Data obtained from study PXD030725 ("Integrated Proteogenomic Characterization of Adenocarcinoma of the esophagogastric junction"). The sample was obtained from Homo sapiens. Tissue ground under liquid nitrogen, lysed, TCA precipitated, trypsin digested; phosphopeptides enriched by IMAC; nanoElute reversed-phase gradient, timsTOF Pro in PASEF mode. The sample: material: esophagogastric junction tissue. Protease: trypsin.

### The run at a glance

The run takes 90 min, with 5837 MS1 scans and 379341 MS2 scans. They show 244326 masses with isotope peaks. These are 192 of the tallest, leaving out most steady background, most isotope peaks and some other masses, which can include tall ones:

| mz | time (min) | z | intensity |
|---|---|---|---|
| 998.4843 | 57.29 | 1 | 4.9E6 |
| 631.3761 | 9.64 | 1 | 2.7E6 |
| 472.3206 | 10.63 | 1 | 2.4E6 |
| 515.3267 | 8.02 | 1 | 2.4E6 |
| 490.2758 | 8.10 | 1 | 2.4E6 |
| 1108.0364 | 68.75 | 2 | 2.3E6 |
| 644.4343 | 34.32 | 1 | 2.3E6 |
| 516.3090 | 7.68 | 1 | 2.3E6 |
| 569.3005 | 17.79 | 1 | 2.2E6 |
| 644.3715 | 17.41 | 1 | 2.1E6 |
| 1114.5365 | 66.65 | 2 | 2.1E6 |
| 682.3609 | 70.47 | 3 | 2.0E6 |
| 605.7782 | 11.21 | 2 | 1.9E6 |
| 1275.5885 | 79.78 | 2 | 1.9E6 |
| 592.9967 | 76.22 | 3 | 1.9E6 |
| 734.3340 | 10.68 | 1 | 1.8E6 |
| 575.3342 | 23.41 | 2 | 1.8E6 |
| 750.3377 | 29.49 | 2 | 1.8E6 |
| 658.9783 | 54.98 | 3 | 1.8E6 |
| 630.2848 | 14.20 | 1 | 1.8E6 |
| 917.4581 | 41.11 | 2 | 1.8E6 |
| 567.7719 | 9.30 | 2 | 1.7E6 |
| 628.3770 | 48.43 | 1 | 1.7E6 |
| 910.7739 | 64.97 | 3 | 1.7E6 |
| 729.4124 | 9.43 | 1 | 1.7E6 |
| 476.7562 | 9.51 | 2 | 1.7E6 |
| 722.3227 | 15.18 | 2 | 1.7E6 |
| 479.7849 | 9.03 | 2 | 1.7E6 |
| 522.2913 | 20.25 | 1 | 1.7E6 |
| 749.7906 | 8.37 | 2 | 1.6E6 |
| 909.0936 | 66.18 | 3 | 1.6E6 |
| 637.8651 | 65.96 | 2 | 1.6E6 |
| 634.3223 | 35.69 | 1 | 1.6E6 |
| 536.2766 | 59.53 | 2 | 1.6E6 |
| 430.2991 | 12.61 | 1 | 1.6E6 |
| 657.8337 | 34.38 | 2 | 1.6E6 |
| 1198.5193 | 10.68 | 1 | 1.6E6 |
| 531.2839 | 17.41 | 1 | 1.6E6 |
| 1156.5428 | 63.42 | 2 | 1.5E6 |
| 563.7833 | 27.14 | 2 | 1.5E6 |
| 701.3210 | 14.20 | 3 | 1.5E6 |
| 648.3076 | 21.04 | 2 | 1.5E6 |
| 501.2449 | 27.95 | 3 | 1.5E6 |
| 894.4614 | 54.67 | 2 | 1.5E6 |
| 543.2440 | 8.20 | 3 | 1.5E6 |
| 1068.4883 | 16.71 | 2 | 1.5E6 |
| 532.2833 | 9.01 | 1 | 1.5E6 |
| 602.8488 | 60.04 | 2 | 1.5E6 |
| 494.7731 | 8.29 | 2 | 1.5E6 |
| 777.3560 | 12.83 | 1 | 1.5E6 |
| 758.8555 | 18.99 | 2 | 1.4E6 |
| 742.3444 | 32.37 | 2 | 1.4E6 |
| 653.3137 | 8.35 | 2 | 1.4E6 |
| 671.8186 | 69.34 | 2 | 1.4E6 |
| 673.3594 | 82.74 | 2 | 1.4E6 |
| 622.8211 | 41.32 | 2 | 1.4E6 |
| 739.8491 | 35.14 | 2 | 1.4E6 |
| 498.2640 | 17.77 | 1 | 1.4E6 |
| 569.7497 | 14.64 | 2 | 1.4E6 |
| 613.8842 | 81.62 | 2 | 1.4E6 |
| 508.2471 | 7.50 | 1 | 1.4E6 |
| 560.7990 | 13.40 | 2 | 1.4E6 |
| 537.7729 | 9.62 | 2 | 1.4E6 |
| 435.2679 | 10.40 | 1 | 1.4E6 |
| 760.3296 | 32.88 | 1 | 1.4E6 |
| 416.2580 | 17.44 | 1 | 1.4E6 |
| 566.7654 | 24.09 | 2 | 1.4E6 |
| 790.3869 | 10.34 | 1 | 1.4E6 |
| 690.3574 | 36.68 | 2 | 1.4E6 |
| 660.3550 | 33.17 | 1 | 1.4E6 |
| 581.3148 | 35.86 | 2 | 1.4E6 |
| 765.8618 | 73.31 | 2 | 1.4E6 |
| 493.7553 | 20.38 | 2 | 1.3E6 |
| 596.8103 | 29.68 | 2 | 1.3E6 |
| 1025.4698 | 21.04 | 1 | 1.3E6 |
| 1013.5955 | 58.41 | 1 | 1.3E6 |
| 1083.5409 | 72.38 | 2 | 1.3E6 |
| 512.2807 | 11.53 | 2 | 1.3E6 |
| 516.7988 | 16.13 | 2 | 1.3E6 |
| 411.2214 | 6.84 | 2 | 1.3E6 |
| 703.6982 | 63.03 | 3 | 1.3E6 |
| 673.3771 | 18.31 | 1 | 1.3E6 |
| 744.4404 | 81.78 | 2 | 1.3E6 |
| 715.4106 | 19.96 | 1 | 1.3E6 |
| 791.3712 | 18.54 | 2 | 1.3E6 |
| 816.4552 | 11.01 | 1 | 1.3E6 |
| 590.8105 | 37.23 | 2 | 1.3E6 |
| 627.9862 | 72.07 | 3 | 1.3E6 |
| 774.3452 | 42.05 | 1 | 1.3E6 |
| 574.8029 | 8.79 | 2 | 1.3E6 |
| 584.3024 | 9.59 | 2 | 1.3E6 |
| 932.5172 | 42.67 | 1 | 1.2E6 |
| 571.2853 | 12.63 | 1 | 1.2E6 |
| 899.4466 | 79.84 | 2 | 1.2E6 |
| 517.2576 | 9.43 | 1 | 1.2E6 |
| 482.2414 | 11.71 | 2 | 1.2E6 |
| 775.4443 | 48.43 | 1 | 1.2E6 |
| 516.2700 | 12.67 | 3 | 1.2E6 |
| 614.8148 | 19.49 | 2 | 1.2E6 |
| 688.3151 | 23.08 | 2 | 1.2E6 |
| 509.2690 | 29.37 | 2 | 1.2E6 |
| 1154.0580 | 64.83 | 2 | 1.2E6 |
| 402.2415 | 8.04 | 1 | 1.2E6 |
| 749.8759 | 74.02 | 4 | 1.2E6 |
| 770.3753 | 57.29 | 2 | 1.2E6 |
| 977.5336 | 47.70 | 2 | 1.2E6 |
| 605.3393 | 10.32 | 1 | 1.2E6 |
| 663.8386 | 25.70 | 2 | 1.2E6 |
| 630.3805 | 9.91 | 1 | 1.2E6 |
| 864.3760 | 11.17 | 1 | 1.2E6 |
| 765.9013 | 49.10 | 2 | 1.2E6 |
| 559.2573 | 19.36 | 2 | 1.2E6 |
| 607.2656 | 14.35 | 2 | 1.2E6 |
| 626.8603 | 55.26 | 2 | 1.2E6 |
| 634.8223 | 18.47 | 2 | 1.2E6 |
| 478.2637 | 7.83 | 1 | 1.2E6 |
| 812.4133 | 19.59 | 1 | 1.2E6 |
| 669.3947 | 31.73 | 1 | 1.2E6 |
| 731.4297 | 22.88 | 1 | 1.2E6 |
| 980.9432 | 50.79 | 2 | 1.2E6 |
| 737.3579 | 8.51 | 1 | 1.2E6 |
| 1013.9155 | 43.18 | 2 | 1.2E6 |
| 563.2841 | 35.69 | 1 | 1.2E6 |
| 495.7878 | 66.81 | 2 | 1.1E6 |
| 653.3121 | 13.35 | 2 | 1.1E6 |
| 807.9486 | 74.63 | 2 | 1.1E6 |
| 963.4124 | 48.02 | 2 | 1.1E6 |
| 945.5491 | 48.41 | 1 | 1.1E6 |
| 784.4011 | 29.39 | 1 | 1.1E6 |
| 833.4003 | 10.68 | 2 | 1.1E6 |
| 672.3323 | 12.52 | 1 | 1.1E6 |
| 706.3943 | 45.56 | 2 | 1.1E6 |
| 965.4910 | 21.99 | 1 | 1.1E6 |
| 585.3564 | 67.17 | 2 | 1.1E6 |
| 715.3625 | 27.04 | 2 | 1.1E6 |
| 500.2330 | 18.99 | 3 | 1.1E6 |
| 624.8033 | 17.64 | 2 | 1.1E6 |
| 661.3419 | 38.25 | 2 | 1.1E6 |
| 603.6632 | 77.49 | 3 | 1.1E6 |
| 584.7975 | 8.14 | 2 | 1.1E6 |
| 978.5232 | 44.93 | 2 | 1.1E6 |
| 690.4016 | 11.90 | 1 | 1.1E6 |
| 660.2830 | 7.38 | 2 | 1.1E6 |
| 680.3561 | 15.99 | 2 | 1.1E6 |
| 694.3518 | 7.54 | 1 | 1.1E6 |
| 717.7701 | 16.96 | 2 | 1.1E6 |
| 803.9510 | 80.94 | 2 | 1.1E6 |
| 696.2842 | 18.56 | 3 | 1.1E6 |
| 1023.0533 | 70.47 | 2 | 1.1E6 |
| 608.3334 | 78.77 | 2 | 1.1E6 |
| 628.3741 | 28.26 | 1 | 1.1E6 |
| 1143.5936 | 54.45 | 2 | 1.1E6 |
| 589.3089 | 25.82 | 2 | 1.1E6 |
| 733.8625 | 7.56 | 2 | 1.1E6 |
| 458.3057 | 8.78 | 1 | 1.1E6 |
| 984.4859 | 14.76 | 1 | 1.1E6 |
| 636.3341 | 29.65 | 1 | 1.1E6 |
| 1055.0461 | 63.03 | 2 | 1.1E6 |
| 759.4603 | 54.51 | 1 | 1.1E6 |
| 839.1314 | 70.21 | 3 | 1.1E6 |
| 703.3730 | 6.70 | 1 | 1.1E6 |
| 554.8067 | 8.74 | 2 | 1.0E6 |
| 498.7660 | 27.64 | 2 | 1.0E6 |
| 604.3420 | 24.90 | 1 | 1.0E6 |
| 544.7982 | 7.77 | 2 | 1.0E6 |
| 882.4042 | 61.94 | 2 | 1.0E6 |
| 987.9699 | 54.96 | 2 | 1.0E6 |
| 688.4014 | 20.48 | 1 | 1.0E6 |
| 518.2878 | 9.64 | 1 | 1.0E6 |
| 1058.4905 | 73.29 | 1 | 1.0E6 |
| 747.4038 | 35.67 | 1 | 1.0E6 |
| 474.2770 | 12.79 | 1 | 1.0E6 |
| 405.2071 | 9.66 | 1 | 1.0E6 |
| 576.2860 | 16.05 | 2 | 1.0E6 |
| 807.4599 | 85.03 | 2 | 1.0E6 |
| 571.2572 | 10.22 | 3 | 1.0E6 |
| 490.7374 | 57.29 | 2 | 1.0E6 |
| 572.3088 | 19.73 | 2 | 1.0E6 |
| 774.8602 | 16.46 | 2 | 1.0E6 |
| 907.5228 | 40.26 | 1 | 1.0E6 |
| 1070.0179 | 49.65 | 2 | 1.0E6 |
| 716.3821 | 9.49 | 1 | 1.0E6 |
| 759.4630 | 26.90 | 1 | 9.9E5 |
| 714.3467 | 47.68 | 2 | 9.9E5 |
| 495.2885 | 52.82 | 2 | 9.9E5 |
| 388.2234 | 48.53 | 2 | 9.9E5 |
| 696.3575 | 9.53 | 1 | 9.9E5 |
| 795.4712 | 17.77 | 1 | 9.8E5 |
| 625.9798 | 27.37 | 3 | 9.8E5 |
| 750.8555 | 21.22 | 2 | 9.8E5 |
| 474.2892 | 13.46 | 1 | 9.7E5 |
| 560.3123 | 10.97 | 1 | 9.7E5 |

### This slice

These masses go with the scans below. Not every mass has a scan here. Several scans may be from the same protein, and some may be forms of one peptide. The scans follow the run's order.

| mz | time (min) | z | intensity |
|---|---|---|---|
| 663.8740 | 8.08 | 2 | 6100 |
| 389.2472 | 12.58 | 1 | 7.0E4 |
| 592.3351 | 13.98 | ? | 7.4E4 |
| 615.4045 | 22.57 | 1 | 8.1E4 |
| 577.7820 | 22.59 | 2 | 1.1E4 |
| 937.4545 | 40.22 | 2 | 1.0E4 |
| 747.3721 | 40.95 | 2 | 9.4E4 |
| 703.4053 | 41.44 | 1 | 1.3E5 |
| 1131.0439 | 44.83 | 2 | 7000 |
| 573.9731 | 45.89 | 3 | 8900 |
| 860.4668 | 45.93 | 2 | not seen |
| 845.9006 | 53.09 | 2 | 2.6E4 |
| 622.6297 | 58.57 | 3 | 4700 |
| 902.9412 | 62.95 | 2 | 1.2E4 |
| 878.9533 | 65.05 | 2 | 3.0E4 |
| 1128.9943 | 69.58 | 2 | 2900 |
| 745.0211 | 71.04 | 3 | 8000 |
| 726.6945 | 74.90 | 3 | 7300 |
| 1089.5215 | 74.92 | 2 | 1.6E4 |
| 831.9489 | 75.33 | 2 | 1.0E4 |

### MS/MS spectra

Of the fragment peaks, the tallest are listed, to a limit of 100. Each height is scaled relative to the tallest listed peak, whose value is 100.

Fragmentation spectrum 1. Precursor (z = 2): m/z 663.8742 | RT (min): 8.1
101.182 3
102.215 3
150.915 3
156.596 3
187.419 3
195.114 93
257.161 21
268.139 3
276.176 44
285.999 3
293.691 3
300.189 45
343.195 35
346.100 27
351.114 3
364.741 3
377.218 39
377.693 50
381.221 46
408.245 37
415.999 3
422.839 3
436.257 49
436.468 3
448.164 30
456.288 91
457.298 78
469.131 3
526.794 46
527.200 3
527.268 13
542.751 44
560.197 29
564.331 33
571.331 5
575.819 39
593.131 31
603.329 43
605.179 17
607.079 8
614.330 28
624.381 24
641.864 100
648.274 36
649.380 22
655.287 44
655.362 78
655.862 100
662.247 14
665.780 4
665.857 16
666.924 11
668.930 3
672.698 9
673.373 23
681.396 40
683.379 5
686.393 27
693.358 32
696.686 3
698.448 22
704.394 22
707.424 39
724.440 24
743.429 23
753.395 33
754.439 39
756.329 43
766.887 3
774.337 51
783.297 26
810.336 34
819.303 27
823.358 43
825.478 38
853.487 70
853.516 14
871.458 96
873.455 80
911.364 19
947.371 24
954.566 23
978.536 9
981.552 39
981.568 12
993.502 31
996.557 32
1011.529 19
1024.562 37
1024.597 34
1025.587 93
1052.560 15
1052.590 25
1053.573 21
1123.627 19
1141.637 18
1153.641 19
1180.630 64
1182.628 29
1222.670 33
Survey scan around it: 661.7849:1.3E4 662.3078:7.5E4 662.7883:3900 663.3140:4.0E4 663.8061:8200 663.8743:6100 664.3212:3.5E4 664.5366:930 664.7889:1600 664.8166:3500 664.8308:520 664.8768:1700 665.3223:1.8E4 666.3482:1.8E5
Best candidate: SVIRPATQQAQK (almost certain)
Source protein: Isoform Beta of cGMP-dependent protein kinase 1 (PRKG1, Q13976-2)
Fragment assignments: 871.46 y8; 300.19 b3; 456.29 b4; 624.38 b6; 853.49 b8; 981.55 b9; 1052.59 b10; 526.79 b10^2+; 1180.63 b11; 257.16 y2-H2O; 1123.63 y10-NH3; 1222.67 y11-NH3; 707.42 b7-H2O; 655.36 precursor-NH3^2+; 655.86 precursor-NH3^2+ 13C

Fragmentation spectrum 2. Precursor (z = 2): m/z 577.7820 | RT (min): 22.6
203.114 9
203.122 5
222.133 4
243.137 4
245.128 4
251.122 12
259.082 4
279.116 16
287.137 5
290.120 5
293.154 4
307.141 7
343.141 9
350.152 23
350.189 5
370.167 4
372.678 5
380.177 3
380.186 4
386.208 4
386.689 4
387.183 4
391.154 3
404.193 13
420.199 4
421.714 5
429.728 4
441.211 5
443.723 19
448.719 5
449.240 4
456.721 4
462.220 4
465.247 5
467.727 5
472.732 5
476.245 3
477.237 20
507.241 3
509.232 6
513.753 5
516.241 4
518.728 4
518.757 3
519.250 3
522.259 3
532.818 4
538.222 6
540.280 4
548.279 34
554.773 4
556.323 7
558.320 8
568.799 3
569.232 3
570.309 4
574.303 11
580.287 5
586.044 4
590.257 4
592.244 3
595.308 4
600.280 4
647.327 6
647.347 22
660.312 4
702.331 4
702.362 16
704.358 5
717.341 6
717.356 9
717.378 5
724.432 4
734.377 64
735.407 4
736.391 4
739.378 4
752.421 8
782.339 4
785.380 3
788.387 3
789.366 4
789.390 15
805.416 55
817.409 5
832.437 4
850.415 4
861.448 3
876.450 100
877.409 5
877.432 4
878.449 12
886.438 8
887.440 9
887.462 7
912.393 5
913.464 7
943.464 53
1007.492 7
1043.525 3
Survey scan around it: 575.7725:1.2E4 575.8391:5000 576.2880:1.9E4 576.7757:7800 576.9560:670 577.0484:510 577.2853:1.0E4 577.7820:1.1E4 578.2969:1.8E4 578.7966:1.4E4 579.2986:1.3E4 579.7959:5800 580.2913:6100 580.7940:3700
Best candidate: FMAASVASTNR (almost certain)
Source protein: Phospholipid-transporting ATPase IC (ATP8B1, O43520)
Fragment assignments: 477.24 y4; 548.28 y5; 647.35 y6; 734.38 y7; 805.42 y8; 876.45 y9; 1007.49 y10; 279.12 b2; 350.15 b3; 717.36 y7-NH3; 788.39 y8-NH3; 429.73 y9-H2O^2+; 660.31 b7-H2O; 251.12 a2

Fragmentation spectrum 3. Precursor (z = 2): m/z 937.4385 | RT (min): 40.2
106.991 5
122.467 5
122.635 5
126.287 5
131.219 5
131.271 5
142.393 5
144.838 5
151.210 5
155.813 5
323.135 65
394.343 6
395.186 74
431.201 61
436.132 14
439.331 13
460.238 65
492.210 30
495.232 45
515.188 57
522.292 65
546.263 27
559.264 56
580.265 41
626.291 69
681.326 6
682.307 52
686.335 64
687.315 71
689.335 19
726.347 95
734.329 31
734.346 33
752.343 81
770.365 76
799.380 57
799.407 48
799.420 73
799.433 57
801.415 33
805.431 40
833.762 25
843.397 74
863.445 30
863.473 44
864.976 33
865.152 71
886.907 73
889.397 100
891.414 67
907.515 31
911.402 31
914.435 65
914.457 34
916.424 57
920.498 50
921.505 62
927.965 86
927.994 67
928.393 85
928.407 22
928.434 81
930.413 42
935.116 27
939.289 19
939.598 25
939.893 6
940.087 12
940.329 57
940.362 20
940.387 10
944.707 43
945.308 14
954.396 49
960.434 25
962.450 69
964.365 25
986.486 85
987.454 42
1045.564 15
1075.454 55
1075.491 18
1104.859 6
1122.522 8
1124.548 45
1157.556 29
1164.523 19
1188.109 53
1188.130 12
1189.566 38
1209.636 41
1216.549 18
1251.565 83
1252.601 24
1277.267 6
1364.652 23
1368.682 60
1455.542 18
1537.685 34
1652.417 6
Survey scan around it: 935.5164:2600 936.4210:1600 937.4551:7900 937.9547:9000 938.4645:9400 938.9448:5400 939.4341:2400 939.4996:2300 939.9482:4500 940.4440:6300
Best candidate: TSAYSLEHADLGAGYYR (almost certain)
Source protein: Signal-induced proliferation-associated protein 1 (SIPA1, Q96FS4)
Fragment assignments: 686.34 y6; 799.41 y7; 914.44 y8; 1122.52 y10; 1251.57 y11; 626.29 y11^2+; 1364.65 y12; 726.35 y13^2+; 843.40 y15^2+; 886.91 y16^2+; 752.34 b7; 889.40 b8; 960.43 b9; 1075.45 b10; 687.32 b14^2+; 799.38 y14-NH3^2+; 492.21 b5-H2O; 734.33 b7-H2O; 928.43 precursor-H2O^2+

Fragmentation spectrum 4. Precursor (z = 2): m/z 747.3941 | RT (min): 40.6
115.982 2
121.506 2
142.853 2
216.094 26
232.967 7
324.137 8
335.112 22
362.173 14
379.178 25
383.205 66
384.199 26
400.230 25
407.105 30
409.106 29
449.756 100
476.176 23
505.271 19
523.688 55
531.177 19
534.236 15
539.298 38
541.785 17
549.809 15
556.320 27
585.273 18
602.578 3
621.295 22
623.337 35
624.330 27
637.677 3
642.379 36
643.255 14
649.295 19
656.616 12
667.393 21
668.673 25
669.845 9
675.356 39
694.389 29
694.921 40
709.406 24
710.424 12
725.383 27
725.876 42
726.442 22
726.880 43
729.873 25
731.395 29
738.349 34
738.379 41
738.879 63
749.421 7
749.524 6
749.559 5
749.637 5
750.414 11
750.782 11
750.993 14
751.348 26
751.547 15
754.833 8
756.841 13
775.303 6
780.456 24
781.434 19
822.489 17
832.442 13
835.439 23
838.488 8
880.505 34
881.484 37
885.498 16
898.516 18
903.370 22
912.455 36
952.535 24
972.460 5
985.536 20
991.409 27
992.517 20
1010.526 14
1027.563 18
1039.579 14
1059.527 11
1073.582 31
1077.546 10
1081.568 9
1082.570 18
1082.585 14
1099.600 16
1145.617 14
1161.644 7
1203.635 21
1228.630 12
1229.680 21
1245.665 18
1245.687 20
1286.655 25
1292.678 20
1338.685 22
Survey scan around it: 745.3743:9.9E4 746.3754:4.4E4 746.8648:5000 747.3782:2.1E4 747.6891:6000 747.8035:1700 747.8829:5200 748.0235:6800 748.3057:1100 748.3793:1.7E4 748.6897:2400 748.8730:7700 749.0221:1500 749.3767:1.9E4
Best candidate: FTFAETAGLRPGAR (highly likely)
Source protein: Signal-induced proliferation-associated protein 1 (SIPA1, Q96FS4)
Fragment assignments: 400.23 y4; 726.44 y7; 898.52 y9; 449.76 y9^2+; 1027.56 y10; 549.81 y11^2+; 1245.67 y12; 623.34 y12^2+; 383.21 y4-NH3; 539.30 y5-NH3; 709.41 y7-NH3; 780.46 y8-NH3; 880.51 y9-H2O; 881.48 y9-NH3; 1010.53 y10-NH3; 505.27 y10-H2O^2+; 1081.57 y11-NH3; 1228.63 y12-NH3; 1077.55 b10-NH3; 738.38 precursor-H2O^2+; 738.88 precursor-NH3^2+

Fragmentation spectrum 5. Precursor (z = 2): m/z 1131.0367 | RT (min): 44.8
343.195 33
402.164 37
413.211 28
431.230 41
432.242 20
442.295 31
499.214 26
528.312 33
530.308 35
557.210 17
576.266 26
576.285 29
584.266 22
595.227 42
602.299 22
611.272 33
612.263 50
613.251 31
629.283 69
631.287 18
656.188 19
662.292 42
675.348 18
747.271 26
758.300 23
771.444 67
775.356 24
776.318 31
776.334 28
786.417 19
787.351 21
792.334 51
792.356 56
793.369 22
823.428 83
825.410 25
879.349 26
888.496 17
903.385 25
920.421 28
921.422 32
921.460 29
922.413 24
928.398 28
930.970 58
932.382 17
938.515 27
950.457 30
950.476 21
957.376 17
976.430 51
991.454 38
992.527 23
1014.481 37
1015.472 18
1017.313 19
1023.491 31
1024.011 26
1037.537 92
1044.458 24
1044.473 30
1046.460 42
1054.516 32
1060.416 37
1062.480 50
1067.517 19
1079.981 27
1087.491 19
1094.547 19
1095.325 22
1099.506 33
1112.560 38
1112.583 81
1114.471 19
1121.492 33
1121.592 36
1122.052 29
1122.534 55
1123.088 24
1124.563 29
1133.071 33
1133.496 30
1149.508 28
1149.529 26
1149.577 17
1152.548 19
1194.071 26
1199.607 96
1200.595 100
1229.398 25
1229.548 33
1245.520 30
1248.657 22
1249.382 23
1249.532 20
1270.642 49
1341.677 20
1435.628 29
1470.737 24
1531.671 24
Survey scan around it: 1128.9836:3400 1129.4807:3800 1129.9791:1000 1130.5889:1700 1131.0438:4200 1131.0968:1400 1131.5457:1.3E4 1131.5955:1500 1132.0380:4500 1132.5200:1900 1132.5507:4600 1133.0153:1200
Best candidate: TDGQLNYQAASPDEGALVNAAR (highly likely)
Source protein: Phospholipid-transporting ATPase IC (ATP8B1, O43520)
Fragment assignments: 431.23 y4; 530.31 y5; 771.44 y8; 1112.56 y11; 1199.61 y12; 1270.64 y13; 1341.68 y14; 402.16 b4; 629.28 b6; 792.36 b7; 920.42 b8; 991.45 b9; 1062.48 b10; 1149.51 b11; 1094.55 y11-H2O; 921.46 y18-H2O^2+; 1014.48 y20-NH3^2+; 611.27 b6-H2O; 612.26 b6-NH3; 903.39 b8-NH3; 1044.47 b10-H2O; 1229.55 b12-NH3; 1122.05 precursor-H2O^2+; 1122.53 precursor-NH3^2+; 921.42 b8 13C

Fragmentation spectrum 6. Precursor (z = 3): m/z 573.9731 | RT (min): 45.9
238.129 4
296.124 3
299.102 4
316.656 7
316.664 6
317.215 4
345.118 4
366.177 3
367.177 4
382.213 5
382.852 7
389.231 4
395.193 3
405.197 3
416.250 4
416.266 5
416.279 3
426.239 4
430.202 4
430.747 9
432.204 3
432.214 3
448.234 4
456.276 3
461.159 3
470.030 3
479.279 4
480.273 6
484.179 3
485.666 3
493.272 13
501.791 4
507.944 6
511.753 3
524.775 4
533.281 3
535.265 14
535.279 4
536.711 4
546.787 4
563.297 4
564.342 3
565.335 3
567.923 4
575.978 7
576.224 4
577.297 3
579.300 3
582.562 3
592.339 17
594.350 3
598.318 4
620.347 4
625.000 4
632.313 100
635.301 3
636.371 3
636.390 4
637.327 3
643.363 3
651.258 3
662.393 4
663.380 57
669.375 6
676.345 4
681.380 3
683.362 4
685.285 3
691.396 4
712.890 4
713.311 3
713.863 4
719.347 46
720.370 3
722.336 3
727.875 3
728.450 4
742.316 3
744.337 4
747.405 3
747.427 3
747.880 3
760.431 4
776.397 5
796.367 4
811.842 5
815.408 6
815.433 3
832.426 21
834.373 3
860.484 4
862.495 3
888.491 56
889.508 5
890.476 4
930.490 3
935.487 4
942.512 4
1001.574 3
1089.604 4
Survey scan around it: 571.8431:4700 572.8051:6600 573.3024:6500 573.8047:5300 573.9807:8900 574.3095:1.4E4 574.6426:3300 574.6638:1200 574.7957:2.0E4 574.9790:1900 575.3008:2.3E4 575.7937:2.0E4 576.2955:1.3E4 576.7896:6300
Best candidate: LLEHVAPQLSPSC(cam)LR (almost certain)
Source protein: Signal-induced proliferation-associated protein 1 (SIPA1, Q96FS4)
Fragment assignments: 448.23 y3; 535.27 y4; 632.31 y5; 316.66 y5^2+; 719.35 y6; 832.43 y7; 493.27 b4; 592.34 b5; 663.38 b6; 760.43 b7; 888.49 b8; 1001.57 b9; 815.41 y7-NH3; 366.18 internal EHV

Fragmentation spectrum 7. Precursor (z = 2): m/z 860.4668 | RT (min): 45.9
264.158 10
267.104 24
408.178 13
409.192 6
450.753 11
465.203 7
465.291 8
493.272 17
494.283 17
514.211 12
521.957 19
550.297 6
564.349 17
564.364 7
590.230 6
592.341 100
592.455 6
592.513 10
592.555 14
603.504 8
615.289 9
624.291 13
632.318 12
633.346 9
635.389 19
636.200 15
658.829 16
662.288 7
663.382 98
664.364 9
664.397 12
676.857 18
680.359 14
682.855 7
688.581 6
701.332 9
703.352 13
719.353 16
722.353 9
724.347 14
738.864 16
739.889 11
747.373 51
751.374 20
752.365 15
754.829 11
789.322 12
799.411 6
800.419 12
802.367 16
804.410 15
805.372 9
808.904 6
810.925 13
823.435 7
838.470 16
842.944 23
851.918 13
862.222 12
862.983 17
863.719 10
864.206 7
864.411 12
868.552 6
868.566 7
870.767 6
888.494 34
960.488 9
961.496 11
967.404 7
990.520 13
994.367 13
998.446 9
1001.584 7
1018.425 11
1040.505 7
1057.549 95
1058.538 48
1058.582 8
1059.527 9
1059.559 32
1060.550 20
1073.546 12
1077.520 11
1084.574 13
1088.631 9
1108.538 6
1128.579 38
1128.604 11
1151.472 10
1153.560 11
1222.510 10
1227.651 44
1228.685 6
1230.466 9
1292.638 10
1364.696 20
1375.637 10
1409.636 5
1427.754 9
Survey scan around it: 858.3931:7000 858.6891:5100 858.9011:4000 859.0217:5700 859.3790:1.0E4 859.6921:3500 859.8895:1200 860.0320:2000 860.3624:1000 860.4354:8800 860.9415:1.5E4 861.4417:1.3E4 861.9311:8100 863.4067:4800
Same neutral mass as scan 6, in a different charge state and at about the same time. Recurring here: that scan's b4, b5, b6, b8, b9, y5 and y6.
Best candidate: LLEHVAPQLSPSC(cam)LR (almost certain)
Source protein: Signal-induced proliferation-associated protein 1 (SIPA1, Q96FS4)
Fragment assignments: 632.32 y5; 719.35 y6; 960.49 y8; 1057.55 y9; 1128.58 y10; 1227.65 y11; 1364.70 y12; 682.86 y12^2+; 747.37 y13^2+; 493.27 b4; 592.34 b5; 663.38 b6; 888.49 b8; 1001.58 b9; 1088.63 b10; 615.29 y5-NH3; 701.33 y6-H2O; 1040.51 y9-NH3; 738.86 y13-NH3^2+; 564.35 a5; 635.39 a6

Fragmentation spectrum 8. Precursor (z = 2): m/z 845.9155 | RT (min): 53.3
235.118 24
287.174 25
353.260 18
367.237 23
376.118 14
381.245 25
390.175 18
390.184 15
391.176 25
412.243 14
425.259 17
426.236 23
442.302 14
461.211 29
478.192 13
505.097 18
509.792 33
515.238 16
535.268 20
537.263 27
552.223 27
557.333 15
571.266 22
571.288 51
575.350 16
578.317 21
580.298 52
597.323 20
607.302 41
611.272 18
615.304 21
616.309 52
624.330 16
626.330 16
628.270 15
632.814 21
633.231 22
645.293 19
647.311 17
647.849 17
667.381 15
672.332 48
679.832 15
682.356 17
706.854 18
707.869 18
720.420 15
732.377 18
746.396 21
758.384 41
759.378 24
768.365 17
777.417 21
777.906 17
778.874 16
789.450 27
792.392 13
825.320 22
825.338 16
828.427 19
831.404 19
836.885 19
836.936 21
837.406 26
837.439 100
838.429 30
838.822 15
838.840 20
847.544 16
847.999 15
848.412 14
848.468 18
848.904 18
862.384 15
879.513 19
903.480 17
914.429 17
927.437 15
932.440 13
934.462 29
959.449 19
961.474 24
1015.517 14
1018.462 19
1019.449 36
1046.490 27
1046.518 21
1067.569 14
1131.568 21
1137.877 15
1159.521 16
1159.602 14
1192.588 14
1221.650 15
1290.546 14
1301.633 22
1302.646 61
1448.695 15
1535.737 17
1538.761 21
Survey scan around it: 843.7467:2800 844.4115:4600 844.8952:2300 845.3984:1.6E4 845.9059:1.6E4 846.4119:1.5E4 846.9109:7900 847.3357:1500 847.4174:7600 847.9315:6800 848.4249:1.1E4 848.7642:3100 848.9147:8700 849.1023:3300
Best candidate: RDMELLSNSLAAYAH (almost certain)
Source protein: Protein eva-1 homolog B (EVA1B, Q9NVM1)
Fragment assignments: 390.18 y3; 461.21 y4; 732.38 y7; 1046.52 y10; 1159.60 y11; 645.29 b5; 758.38 b6; 959.45 b8; 1046.49 b9; 580.30 b10^2+; 1301.63 b12; 1535.74 b14; 768.37 b14^2+; 628.27 b5-NH3; 515.24 b9-NH3^2+; 571.29 b10-H2O^2+; 607.30 b11-NH3^2+; 759.38 b14-H2O^2+; 837.41 precursor-NH3^2+

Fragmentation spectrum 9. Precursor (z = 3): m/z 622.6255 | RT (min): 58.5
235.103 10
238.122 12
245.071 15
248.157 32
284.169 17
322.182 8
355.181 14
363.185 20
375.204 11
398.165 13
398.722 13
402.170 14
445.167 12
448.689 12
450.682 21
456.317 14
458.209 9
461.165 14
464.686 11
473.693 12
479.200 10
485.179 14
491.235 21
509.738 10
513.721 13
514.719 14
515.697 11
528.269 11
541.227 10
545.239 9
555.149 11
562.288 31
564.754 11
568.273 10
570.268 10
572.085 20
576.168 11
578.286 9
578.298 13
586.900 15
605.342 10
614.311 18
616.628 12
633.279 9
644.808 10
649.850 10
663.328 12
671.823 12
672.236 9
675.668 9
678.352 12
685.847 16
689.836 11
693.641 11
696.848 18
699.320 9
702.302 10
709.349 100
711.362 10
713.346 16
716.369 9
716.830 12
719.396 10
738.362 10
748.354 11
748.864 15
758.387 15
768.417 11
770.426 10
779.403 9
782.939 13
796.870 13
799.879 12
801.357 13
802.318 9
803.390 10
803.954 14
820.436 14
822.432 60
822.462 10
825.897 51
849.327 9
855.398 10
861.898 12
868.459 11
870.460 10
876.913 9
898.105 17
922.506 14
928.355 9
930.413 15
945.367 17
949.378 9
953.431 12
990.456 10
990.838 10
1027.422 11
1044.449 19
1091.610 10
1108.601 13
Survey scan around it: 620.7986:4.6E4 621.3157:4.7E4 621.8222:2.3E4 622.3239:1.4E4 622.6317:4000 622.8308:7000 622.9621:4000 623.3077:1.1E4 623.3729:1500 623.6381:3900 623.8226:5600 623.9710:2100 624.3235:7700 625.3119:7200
Best candidate: NTDFC(cam)HGLVIFAGADTK (almost certain)
Source protein: Phospholipid-transporting ATPase IC (ATP8B1, O43520)
Fragment assignments: 248.16 y2; 363.19 y3; 562.29 y6; 709.35 y7; 355.18 y7^2+; 822.43 y8; 1091.61 y11; 825.90 y15^2+; 1044.45 b9; 716.83 b13^2+; 685.85 y13-H2O^2+; 461.17 b4-NH3; 928.36 b8-NH3; 464.69 b8-NH3^2+; 1027.42 b9-NH3; 513.72 b9-H2O^2+; 570.27 b10-H2O^2+; 801.36 b15-NH3^2+; 616.63 precursor-H2O^3+; 445.17 internal FC(cam)H

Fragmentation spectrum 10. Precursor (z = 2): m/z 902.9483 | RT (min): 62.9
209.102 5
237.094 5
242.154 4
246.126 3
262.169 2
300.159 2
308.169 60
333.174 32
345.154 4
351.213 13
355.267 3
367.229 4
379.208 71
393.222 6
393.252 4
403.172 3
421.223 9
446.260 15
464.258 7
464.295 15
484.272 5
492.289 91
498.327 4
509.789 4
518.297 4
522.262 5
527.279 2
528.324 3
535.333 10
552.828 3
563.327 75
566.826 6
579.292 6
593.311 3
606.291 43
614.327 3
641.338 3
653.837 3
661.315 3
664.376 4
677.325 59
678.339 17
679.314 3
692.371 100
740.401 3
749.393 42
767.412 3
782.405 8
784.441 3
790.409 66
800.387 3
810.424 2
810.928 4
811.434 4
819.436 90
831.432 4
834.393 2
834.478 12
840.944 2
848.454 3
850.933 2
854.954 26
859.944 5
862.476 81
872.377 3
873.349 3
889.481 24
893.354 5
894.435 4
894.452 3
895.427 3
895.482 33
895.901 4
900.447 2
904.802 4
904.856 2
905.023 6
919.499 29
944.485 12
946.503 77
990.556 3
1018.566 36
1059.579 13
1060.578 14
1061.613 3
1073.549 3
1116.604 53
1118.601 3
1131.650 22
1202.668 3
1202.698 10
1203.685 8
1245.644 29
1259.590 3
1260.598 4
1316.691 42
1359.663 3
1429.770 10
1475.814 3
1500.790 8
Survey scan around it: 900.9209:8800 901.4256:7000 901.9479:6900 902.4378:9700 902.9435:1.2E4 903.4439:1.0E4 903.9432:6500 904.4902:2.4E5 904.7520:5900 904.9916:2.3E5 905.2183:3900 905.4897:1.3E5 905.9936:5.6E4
Best candidate: LGFEVDAEGFVTHVER (highly likely)
Source protein: Signal-induced proliferation-associated protein 1 (SIPA1, Q96FS4)
Fragment assignments: 641.34 y5; 740.40 y6; 944.49 y8; 1073.55 y9; 1259.59 y11; 661.32 b6; 894.44 precursor-NH3^2+; 1260.60 y11 13C

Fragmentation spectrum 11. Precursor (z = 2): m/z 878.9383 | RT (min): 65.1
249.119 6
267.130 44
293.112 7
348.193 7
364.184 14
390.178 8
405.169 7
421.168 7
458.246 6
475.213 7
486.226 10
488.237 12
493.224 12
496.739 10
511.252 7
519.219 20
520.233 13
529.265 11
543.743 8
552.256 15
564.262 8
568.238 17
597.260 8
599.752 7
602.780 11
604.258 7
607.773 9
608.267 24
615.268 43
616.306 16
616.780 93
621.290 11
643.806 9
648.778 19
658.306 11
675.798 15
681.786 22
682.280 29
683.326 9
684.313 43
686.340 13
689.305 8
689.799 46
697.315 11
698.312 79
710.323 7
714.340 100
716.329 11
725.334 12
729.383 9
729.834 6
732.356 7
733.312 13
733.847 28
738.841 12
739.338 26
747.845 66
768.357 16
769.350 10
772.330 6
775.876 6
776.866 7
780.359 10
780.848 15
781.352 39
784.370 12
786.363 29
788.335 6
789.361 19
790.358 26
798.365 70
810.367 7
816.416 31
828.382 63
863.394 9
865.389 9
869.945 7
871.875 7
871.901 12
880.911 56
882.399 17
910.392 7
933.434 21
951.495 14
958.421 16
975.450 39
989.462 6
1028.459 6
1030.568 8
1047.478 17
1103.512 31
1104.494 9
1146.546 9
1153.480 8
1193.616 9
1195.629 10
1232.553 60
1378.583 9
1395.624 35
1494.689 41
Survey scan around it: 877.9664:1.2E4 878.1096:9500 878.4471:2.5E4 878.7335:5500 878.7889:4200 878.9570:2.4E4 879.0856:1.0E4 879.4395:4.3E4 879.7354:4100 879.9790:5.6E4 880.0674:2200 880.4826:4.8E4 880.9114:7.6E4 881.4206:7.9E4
Best candidate: SFSELYTLSLQEPSR (highly likely)
Source protein: Signal-induced proliferation-associated protein 1 (SIPA1, Q96FS4)
Fragment assignments: 488.24 y4; 616.31 y5; 729.38 y6; 816.42 y7; 1030.57 y9; 1193.62 y10; 564.26 b5; 828.38 b7; 810.37 b7-H2O; 869.95 precursor-H2O^2+

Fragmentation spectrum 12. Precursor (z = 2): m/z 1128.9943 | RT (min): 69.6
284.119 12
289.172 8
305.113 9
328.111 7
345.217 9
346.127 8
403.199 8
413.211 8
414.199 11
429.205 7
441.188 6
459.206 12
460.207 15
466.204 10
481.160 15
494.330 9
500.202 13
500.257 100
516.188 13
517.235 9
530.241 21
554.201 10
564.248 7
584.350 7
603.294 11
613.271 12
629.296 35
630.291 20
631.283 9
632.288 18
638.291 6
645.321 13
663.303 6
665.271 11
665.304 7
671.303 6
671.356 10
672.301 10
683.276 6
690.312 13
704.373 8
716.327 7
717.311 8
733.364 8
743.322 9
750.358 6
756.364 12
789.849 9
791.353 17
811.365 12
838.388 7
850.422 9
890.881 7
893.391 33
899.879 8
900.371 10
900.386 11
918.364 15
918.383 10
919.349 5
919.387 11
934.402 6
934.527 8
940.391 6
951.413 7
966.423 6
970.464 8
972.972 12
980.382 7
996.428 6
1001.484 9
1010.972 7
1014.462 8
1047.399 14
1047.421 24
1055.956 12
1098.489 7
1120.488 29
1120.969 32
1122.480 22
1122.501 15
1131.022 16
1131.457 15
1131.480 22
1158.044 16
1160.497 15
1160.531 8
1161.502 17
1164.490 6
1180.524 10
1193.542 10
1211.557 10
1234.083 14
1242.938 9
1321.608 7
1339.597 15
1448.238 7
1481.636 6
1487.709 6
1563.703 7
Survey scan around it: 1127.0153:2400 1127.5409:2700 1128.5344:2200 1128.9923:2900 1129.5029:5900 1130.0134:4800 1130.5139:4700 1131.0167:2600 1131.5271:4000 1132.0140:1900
Best candidate: EDTLATFDGFIEC(cam)EEPNNR (almost certain)
Source protein: Phospholipid-transporting ATPase IC (ATP8B1, O43520)
Fragment assignments: 403.20 y3; 500.26 y4; 629.30 y5; 918.36 y7; 1047.42 y8; 1160.50 y9; 899.88 y15^2+; 346.13 b3; 459.21 b4; 530.24 b5; 631.28 b6; 893.39 b8; 1339.60 b12; 900.37 y7-H2O; 890.88 y15-H2O^2+; 1055.96 y18-NH3^2+; 328.11 b3-H2O; 441.19 b4-H2O; 613.27 b6-H2O; 1321.61 b12-H2O; 1481.64 b13-H2O; 603.29 a6; 1120.49 precursor-NH3^2+; 900.39 y15^2+ 13C; 1161.50 y9 13C

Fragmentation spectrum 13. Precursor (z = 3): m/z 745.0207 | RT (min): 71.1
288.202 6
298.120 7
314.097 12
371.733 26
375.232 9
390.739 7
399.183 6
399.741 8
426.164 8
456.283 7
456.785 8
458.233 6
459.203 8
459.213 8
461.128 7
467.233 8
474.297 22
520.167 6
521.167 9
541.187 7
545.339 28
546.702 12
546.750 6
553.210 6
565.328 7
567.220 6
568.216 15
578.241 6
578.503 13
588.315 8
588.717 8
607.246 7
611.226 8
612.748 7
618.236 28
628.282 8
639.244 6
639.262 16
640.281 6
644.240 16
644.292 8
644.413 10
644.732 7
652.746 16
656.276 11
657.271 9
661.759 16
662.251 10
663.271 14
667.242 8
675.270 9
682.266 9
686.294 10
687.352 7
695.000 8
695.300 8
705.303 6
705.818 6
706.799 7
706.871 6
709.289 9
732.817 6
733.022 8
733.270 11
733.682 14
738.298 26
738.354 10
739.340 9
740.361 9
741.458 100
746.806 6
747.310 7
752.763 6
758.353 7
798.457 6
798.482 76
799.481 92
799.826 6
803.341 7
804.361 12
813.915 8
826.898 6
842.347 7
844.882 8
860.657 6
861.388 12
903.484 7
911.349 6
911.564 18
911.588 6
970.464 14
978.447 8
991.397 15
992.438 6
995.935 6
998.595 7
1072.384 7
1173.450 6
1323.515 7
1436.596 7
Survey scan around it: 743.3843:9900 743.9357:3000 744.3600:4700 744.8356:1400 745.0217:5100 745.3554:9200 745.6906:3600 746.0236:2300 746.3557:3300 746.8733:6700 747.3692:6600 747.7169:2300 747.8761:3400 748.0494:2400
Best candidate: EHQNFFGMDESLGPVAVSLR (almost certain)
Source protein: Signal-induced proliferation-associated protein 1 (SIPA1, Q96FS4)
Fragment assignments: 288.20 y2; 375.23 y3; 474.30 y4; 545.34 y5; 644.41 y6; 741.46 y7; 798.48 y8; 399.74 y8^2+; 911.56 y9; 456.28 y9^2+; 998.60 y10; 687.35 y13^2+; 656.28 b5; 803.34 b6; 991.40 b8; 618.24 b10^2+; 661.76 b11^2+; 746.81 b13^2+; 844.88 b15^2+; 390.74 y8-H2O^2+; 706.87 y14-H2O^2+; 639.24 b5-NH3; 842.35 b7-H2O; 652.75 b11-H2O^2+; 709.29 b12-H2O^2+; 738.30 b13-NH3^2+; 628.28 a5; 739.34 precursor-NH3^3+; 456.79 y9^2+ 13C; 747.31 b13^2+ 13C

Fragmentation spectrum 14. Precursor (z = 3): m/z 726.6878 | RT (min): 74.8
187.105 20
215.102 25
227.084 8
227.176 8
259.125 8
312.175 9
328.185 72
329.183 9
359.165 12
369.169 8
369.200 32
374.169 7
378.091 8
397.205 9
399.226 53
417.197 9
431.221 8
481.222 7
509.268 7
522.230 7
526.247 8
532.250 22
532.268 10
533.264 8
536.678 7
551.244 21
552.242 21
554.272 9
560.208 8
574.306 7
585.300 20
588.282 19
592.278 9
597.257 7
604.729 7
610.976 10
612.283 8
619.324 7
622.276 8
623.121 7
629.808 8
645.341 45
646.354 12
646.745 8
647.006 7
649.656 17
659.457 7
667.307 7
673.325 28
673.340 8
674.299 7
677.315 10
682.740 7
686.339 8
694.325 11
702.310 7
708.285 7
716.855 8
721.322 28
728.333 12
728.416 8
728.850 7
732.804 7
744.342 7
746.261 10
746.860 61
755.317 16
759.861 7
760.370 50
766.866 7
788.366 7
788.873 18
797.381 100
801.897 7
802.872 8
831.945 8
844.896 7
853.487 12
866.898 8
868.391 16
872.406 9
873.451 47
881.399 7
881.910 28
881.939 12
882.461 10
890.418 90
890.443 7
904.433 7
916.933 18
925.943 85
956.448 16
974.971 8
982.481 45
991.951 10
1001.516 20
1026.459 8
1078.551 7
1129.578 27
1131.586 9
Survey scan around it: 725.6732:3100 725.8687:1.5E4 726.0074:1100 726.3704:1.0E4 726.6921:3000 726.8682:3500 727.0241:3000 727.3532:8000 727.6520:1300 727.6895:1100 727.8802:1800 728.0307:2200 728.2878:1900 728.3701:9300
Best candidate: DVLAWTFSEQQLDLYHGR (almost certain)
Source protein: Signal-induced proliferation-associated protein 1 (SIPA1, Q96FS4)
Fragment assignments: 369.20 y3; 532.27 y4; 645.34 y5; 760.37 y6; 873.45 y7; 1001.52 y8; 1129.58 y9; 629.81 y10^2+; 673.33 y11^2+; 746.86 y12^2+; 797.38 y13^2+; 890.42 y14^2+; 925.94 y15^2+; 982.48 y16^2+; 215.10 b2; 328.19 b3; 399.23 b4; 585.30 b5; 686.34 b6; 788.37 y13-H2O^2+; 788.87 y13-NH3^2+; 881.91 y14-NH3^2+; 916.93 y15-H2O^2+; 187.11 a2; 522.23 internal WTFS

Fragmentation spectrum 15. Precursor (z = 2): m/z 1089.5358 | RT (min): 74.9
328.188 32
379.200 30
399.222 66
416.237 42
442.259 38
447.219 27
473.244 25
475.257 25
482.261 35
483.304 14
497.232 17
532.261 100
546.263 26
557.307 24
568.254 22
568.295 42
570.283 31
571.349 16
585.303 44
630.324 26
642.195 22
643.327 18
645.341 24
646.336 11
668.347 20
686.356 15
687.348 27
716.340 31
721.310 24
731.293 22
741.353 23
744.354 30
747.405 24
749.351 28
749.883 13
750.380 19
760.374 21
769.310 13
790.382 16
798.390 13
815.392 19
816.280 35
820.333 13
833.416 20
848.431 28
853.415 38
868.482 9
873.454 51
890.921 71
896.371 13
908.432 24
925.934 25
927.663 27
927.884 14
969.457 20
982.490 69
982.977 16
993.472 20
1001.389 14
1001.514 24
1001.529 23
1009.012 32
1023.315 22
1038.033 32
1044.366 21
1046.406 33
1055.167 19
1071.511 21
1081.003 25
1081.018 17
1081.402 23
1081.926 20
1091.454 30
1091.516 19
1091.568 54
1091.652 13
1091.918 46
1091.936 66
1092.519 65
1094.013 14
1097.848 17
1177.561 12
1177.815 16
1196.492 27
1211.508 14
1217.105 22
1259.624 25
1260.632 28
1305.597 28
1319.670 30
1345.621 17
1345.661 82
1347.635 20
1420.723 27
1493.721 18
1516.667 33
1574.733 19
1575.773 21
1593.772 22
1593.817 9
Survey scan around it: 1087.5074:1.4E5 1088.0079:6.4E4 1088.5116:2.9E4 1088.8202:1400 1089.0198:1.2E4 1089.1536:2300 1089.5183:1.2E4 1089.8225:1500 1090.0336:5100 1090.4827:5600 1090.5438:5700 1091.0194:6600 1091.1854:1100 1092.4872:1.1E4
The same neutral mass as scan 14, in a different charge state and at about the same time. The peaks in common include scan 14's b6, y4, y5, y6, y7, y8, y15^2+ and y16^2+.
Best candidate: DVLAWTFSEQQLDLYHGR (almost certain)
Source protein: Signal-induced proliferation-associated protein 1 (SIPA1, Q96FS4)
Fragment assignments: 532.26 y4; 645.34 y5; 760.37 y6; 873.45 y7; 1001.51 y8; 1345.66 y11; 1593.77 y13; 925.93 y15^2+; 982.49 y16^2+; 328.19 b3; 399.22 b4; 585.30 b5; 686.36 b6; 833.42 b7; 1177.56 b10; 1305.60 b11; 1575.77 y13-H2O; 668.35 b6-H2O; 1516.67 b13-NH3; 993.47 b17-H2O^2+; 557.31 a5; 1081.02 precursor-NH3^2+

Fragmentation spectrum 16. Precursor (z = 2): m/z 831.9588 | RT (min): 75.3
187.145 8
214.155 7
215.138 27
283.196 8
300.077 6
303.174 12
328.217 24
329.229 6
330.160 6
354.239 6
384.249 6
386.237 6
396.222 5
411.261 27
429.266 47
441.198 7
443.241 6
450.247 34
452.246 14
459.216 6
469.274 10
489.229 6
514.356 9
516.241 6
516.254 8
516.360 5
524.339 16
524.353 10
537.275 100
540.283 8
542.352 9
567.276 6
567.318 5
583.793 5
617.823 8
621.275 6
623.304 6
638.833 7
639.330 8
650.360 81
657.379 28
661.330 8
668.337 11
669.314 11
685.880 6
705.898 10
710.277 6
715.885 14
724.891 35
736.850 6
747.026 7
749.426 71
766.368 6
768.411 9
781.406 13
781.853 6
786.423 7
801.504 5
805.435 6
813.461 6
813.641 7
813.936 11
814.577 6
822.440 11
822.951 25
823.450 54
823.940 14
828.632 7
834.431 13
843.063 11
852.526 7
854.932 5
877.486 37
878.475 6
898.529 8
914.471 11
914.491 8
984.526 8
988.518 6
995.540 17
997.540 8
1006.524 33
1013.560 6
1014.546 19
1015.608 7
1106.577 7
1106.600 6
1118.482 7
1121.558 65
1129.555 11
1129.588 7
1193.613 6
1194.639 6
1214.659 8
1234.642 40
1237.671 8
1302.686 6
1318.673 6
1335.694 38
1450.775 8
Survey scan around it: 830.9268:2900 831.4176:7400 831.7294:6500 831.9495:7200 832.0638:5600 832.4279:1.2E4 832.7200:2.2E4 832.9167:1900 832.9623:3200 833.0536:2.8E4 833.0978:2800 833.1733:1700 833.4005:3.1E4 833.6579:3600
Best candidate: TLLTLDEQVLSFQR (almost certain)
Source protein: Signal-induced proliferation-associated protein 1 (SIPA1, Q96FS4)
Fragment assignments: 303.17 y2; 450.25 y3; 537.28 y4; 650.36 y5; 749.43 y6; 877.49 y7; 1006.52 y8; 1121.56 y9; 1234.64 y10; 617.82 y10^2+; 1335.69 y11; 668.34 y11^2+; 724.89 y12^2+; 215.14 b2; 328.22 b3; 429.27 b4; 542.35 b5; 657.38 b6; 786.42 b7; 914.49 b8; 1013.56 b9; 988.52 y8-H2O; 1318.67 y11-NH3; 715.89 y12-H2O^2+; 411.26 b4-H2O; 524.34 b5-H2O; 768.41 b7-H2O; 995.54 b9-H2O; 187.15 a2; 514.36 a5; 822.95 precursor-H2O^2+; 823.45 precursor-NH3^2+
Looks chimeric with: QIVQSISDLNEIFR (2+, m/z 831.45): 469.27 b4; 984.53 b9; 1106.58 y9; 1193.61 y10

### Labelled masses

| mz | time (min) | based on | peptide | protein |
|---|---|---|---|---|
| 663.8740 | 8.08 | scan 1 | SVIRPATQQAQK | PRKG1 |
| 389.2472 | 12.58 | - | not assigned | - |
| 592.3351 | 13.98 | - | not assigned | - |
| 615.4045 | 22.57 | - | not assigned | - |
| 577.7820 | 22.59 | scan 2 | FMAASVASTNR | ATP8B1 |
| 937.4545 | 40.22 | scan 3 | TSAYSLEHADLGAGYYR | SIPA1 |
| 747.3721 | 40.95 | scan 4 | FTFAETAGLRPGAR | SIPA1 |
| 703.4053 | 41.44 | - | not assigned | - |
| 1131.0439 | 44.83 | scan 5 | TDGQLNYQAASPDEGALVNAAR | ATP8B1 |
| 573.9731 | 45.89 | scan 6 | LLEHVAPQLSPSC(cam)LR | SIPA1 |
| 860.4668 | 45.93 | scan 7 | LLEHVAPQLSPSC(cam)LR | SIPA1 |
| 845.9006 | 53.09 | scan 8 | RDMELLSNSLAAYAH | EVA1B |
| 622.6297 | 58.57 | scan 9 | NTDFC(cam)HGLVIFAGADTK | ATP8B1 |
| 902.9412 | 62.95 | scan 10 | LGFEVDAEGFVTHVER | SIPA1 |
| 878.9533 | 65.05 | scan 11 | SFSELYTLSLQEPSR | SIPA1 |
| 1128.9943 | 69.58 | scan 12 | EDTLATFDGFIEC(cam)EEPNNR | ATP8B1 |
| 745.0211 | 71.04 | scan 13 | EHQNFFGMDESLGPVAVSLR | SIPA1 |
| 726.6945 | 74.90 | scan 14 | DVLAWTFSEQQLDLYHGR | SIPA1 |
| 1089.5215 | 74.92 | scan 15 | DVLAWTFSEQQLDLYHGR | SIPA1 |
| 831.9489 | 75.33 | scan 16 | TLLTLDEQVLSFQR | SIPA1 |

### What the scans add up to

- Scans 2, 5, 9 and 12: 4 peptides of Phospholipid-transporting ATPase IC (ATP8B1, O43520). These scans cover residues 253-271, 302-318, 542-563 and 673-683 of its 1251 residues.
- Scans 3, 4, 6, 7, 10, 11, 13, 14, 15 and 16: 8 peptides of Signal-induced proliferation-associated protein 1 (SIPA1, Q96FS4). These scans cover residues 204-220, 227-246, 295-309, 320-333, 636-653, 698-727 and 770-784 of its 1042 residues.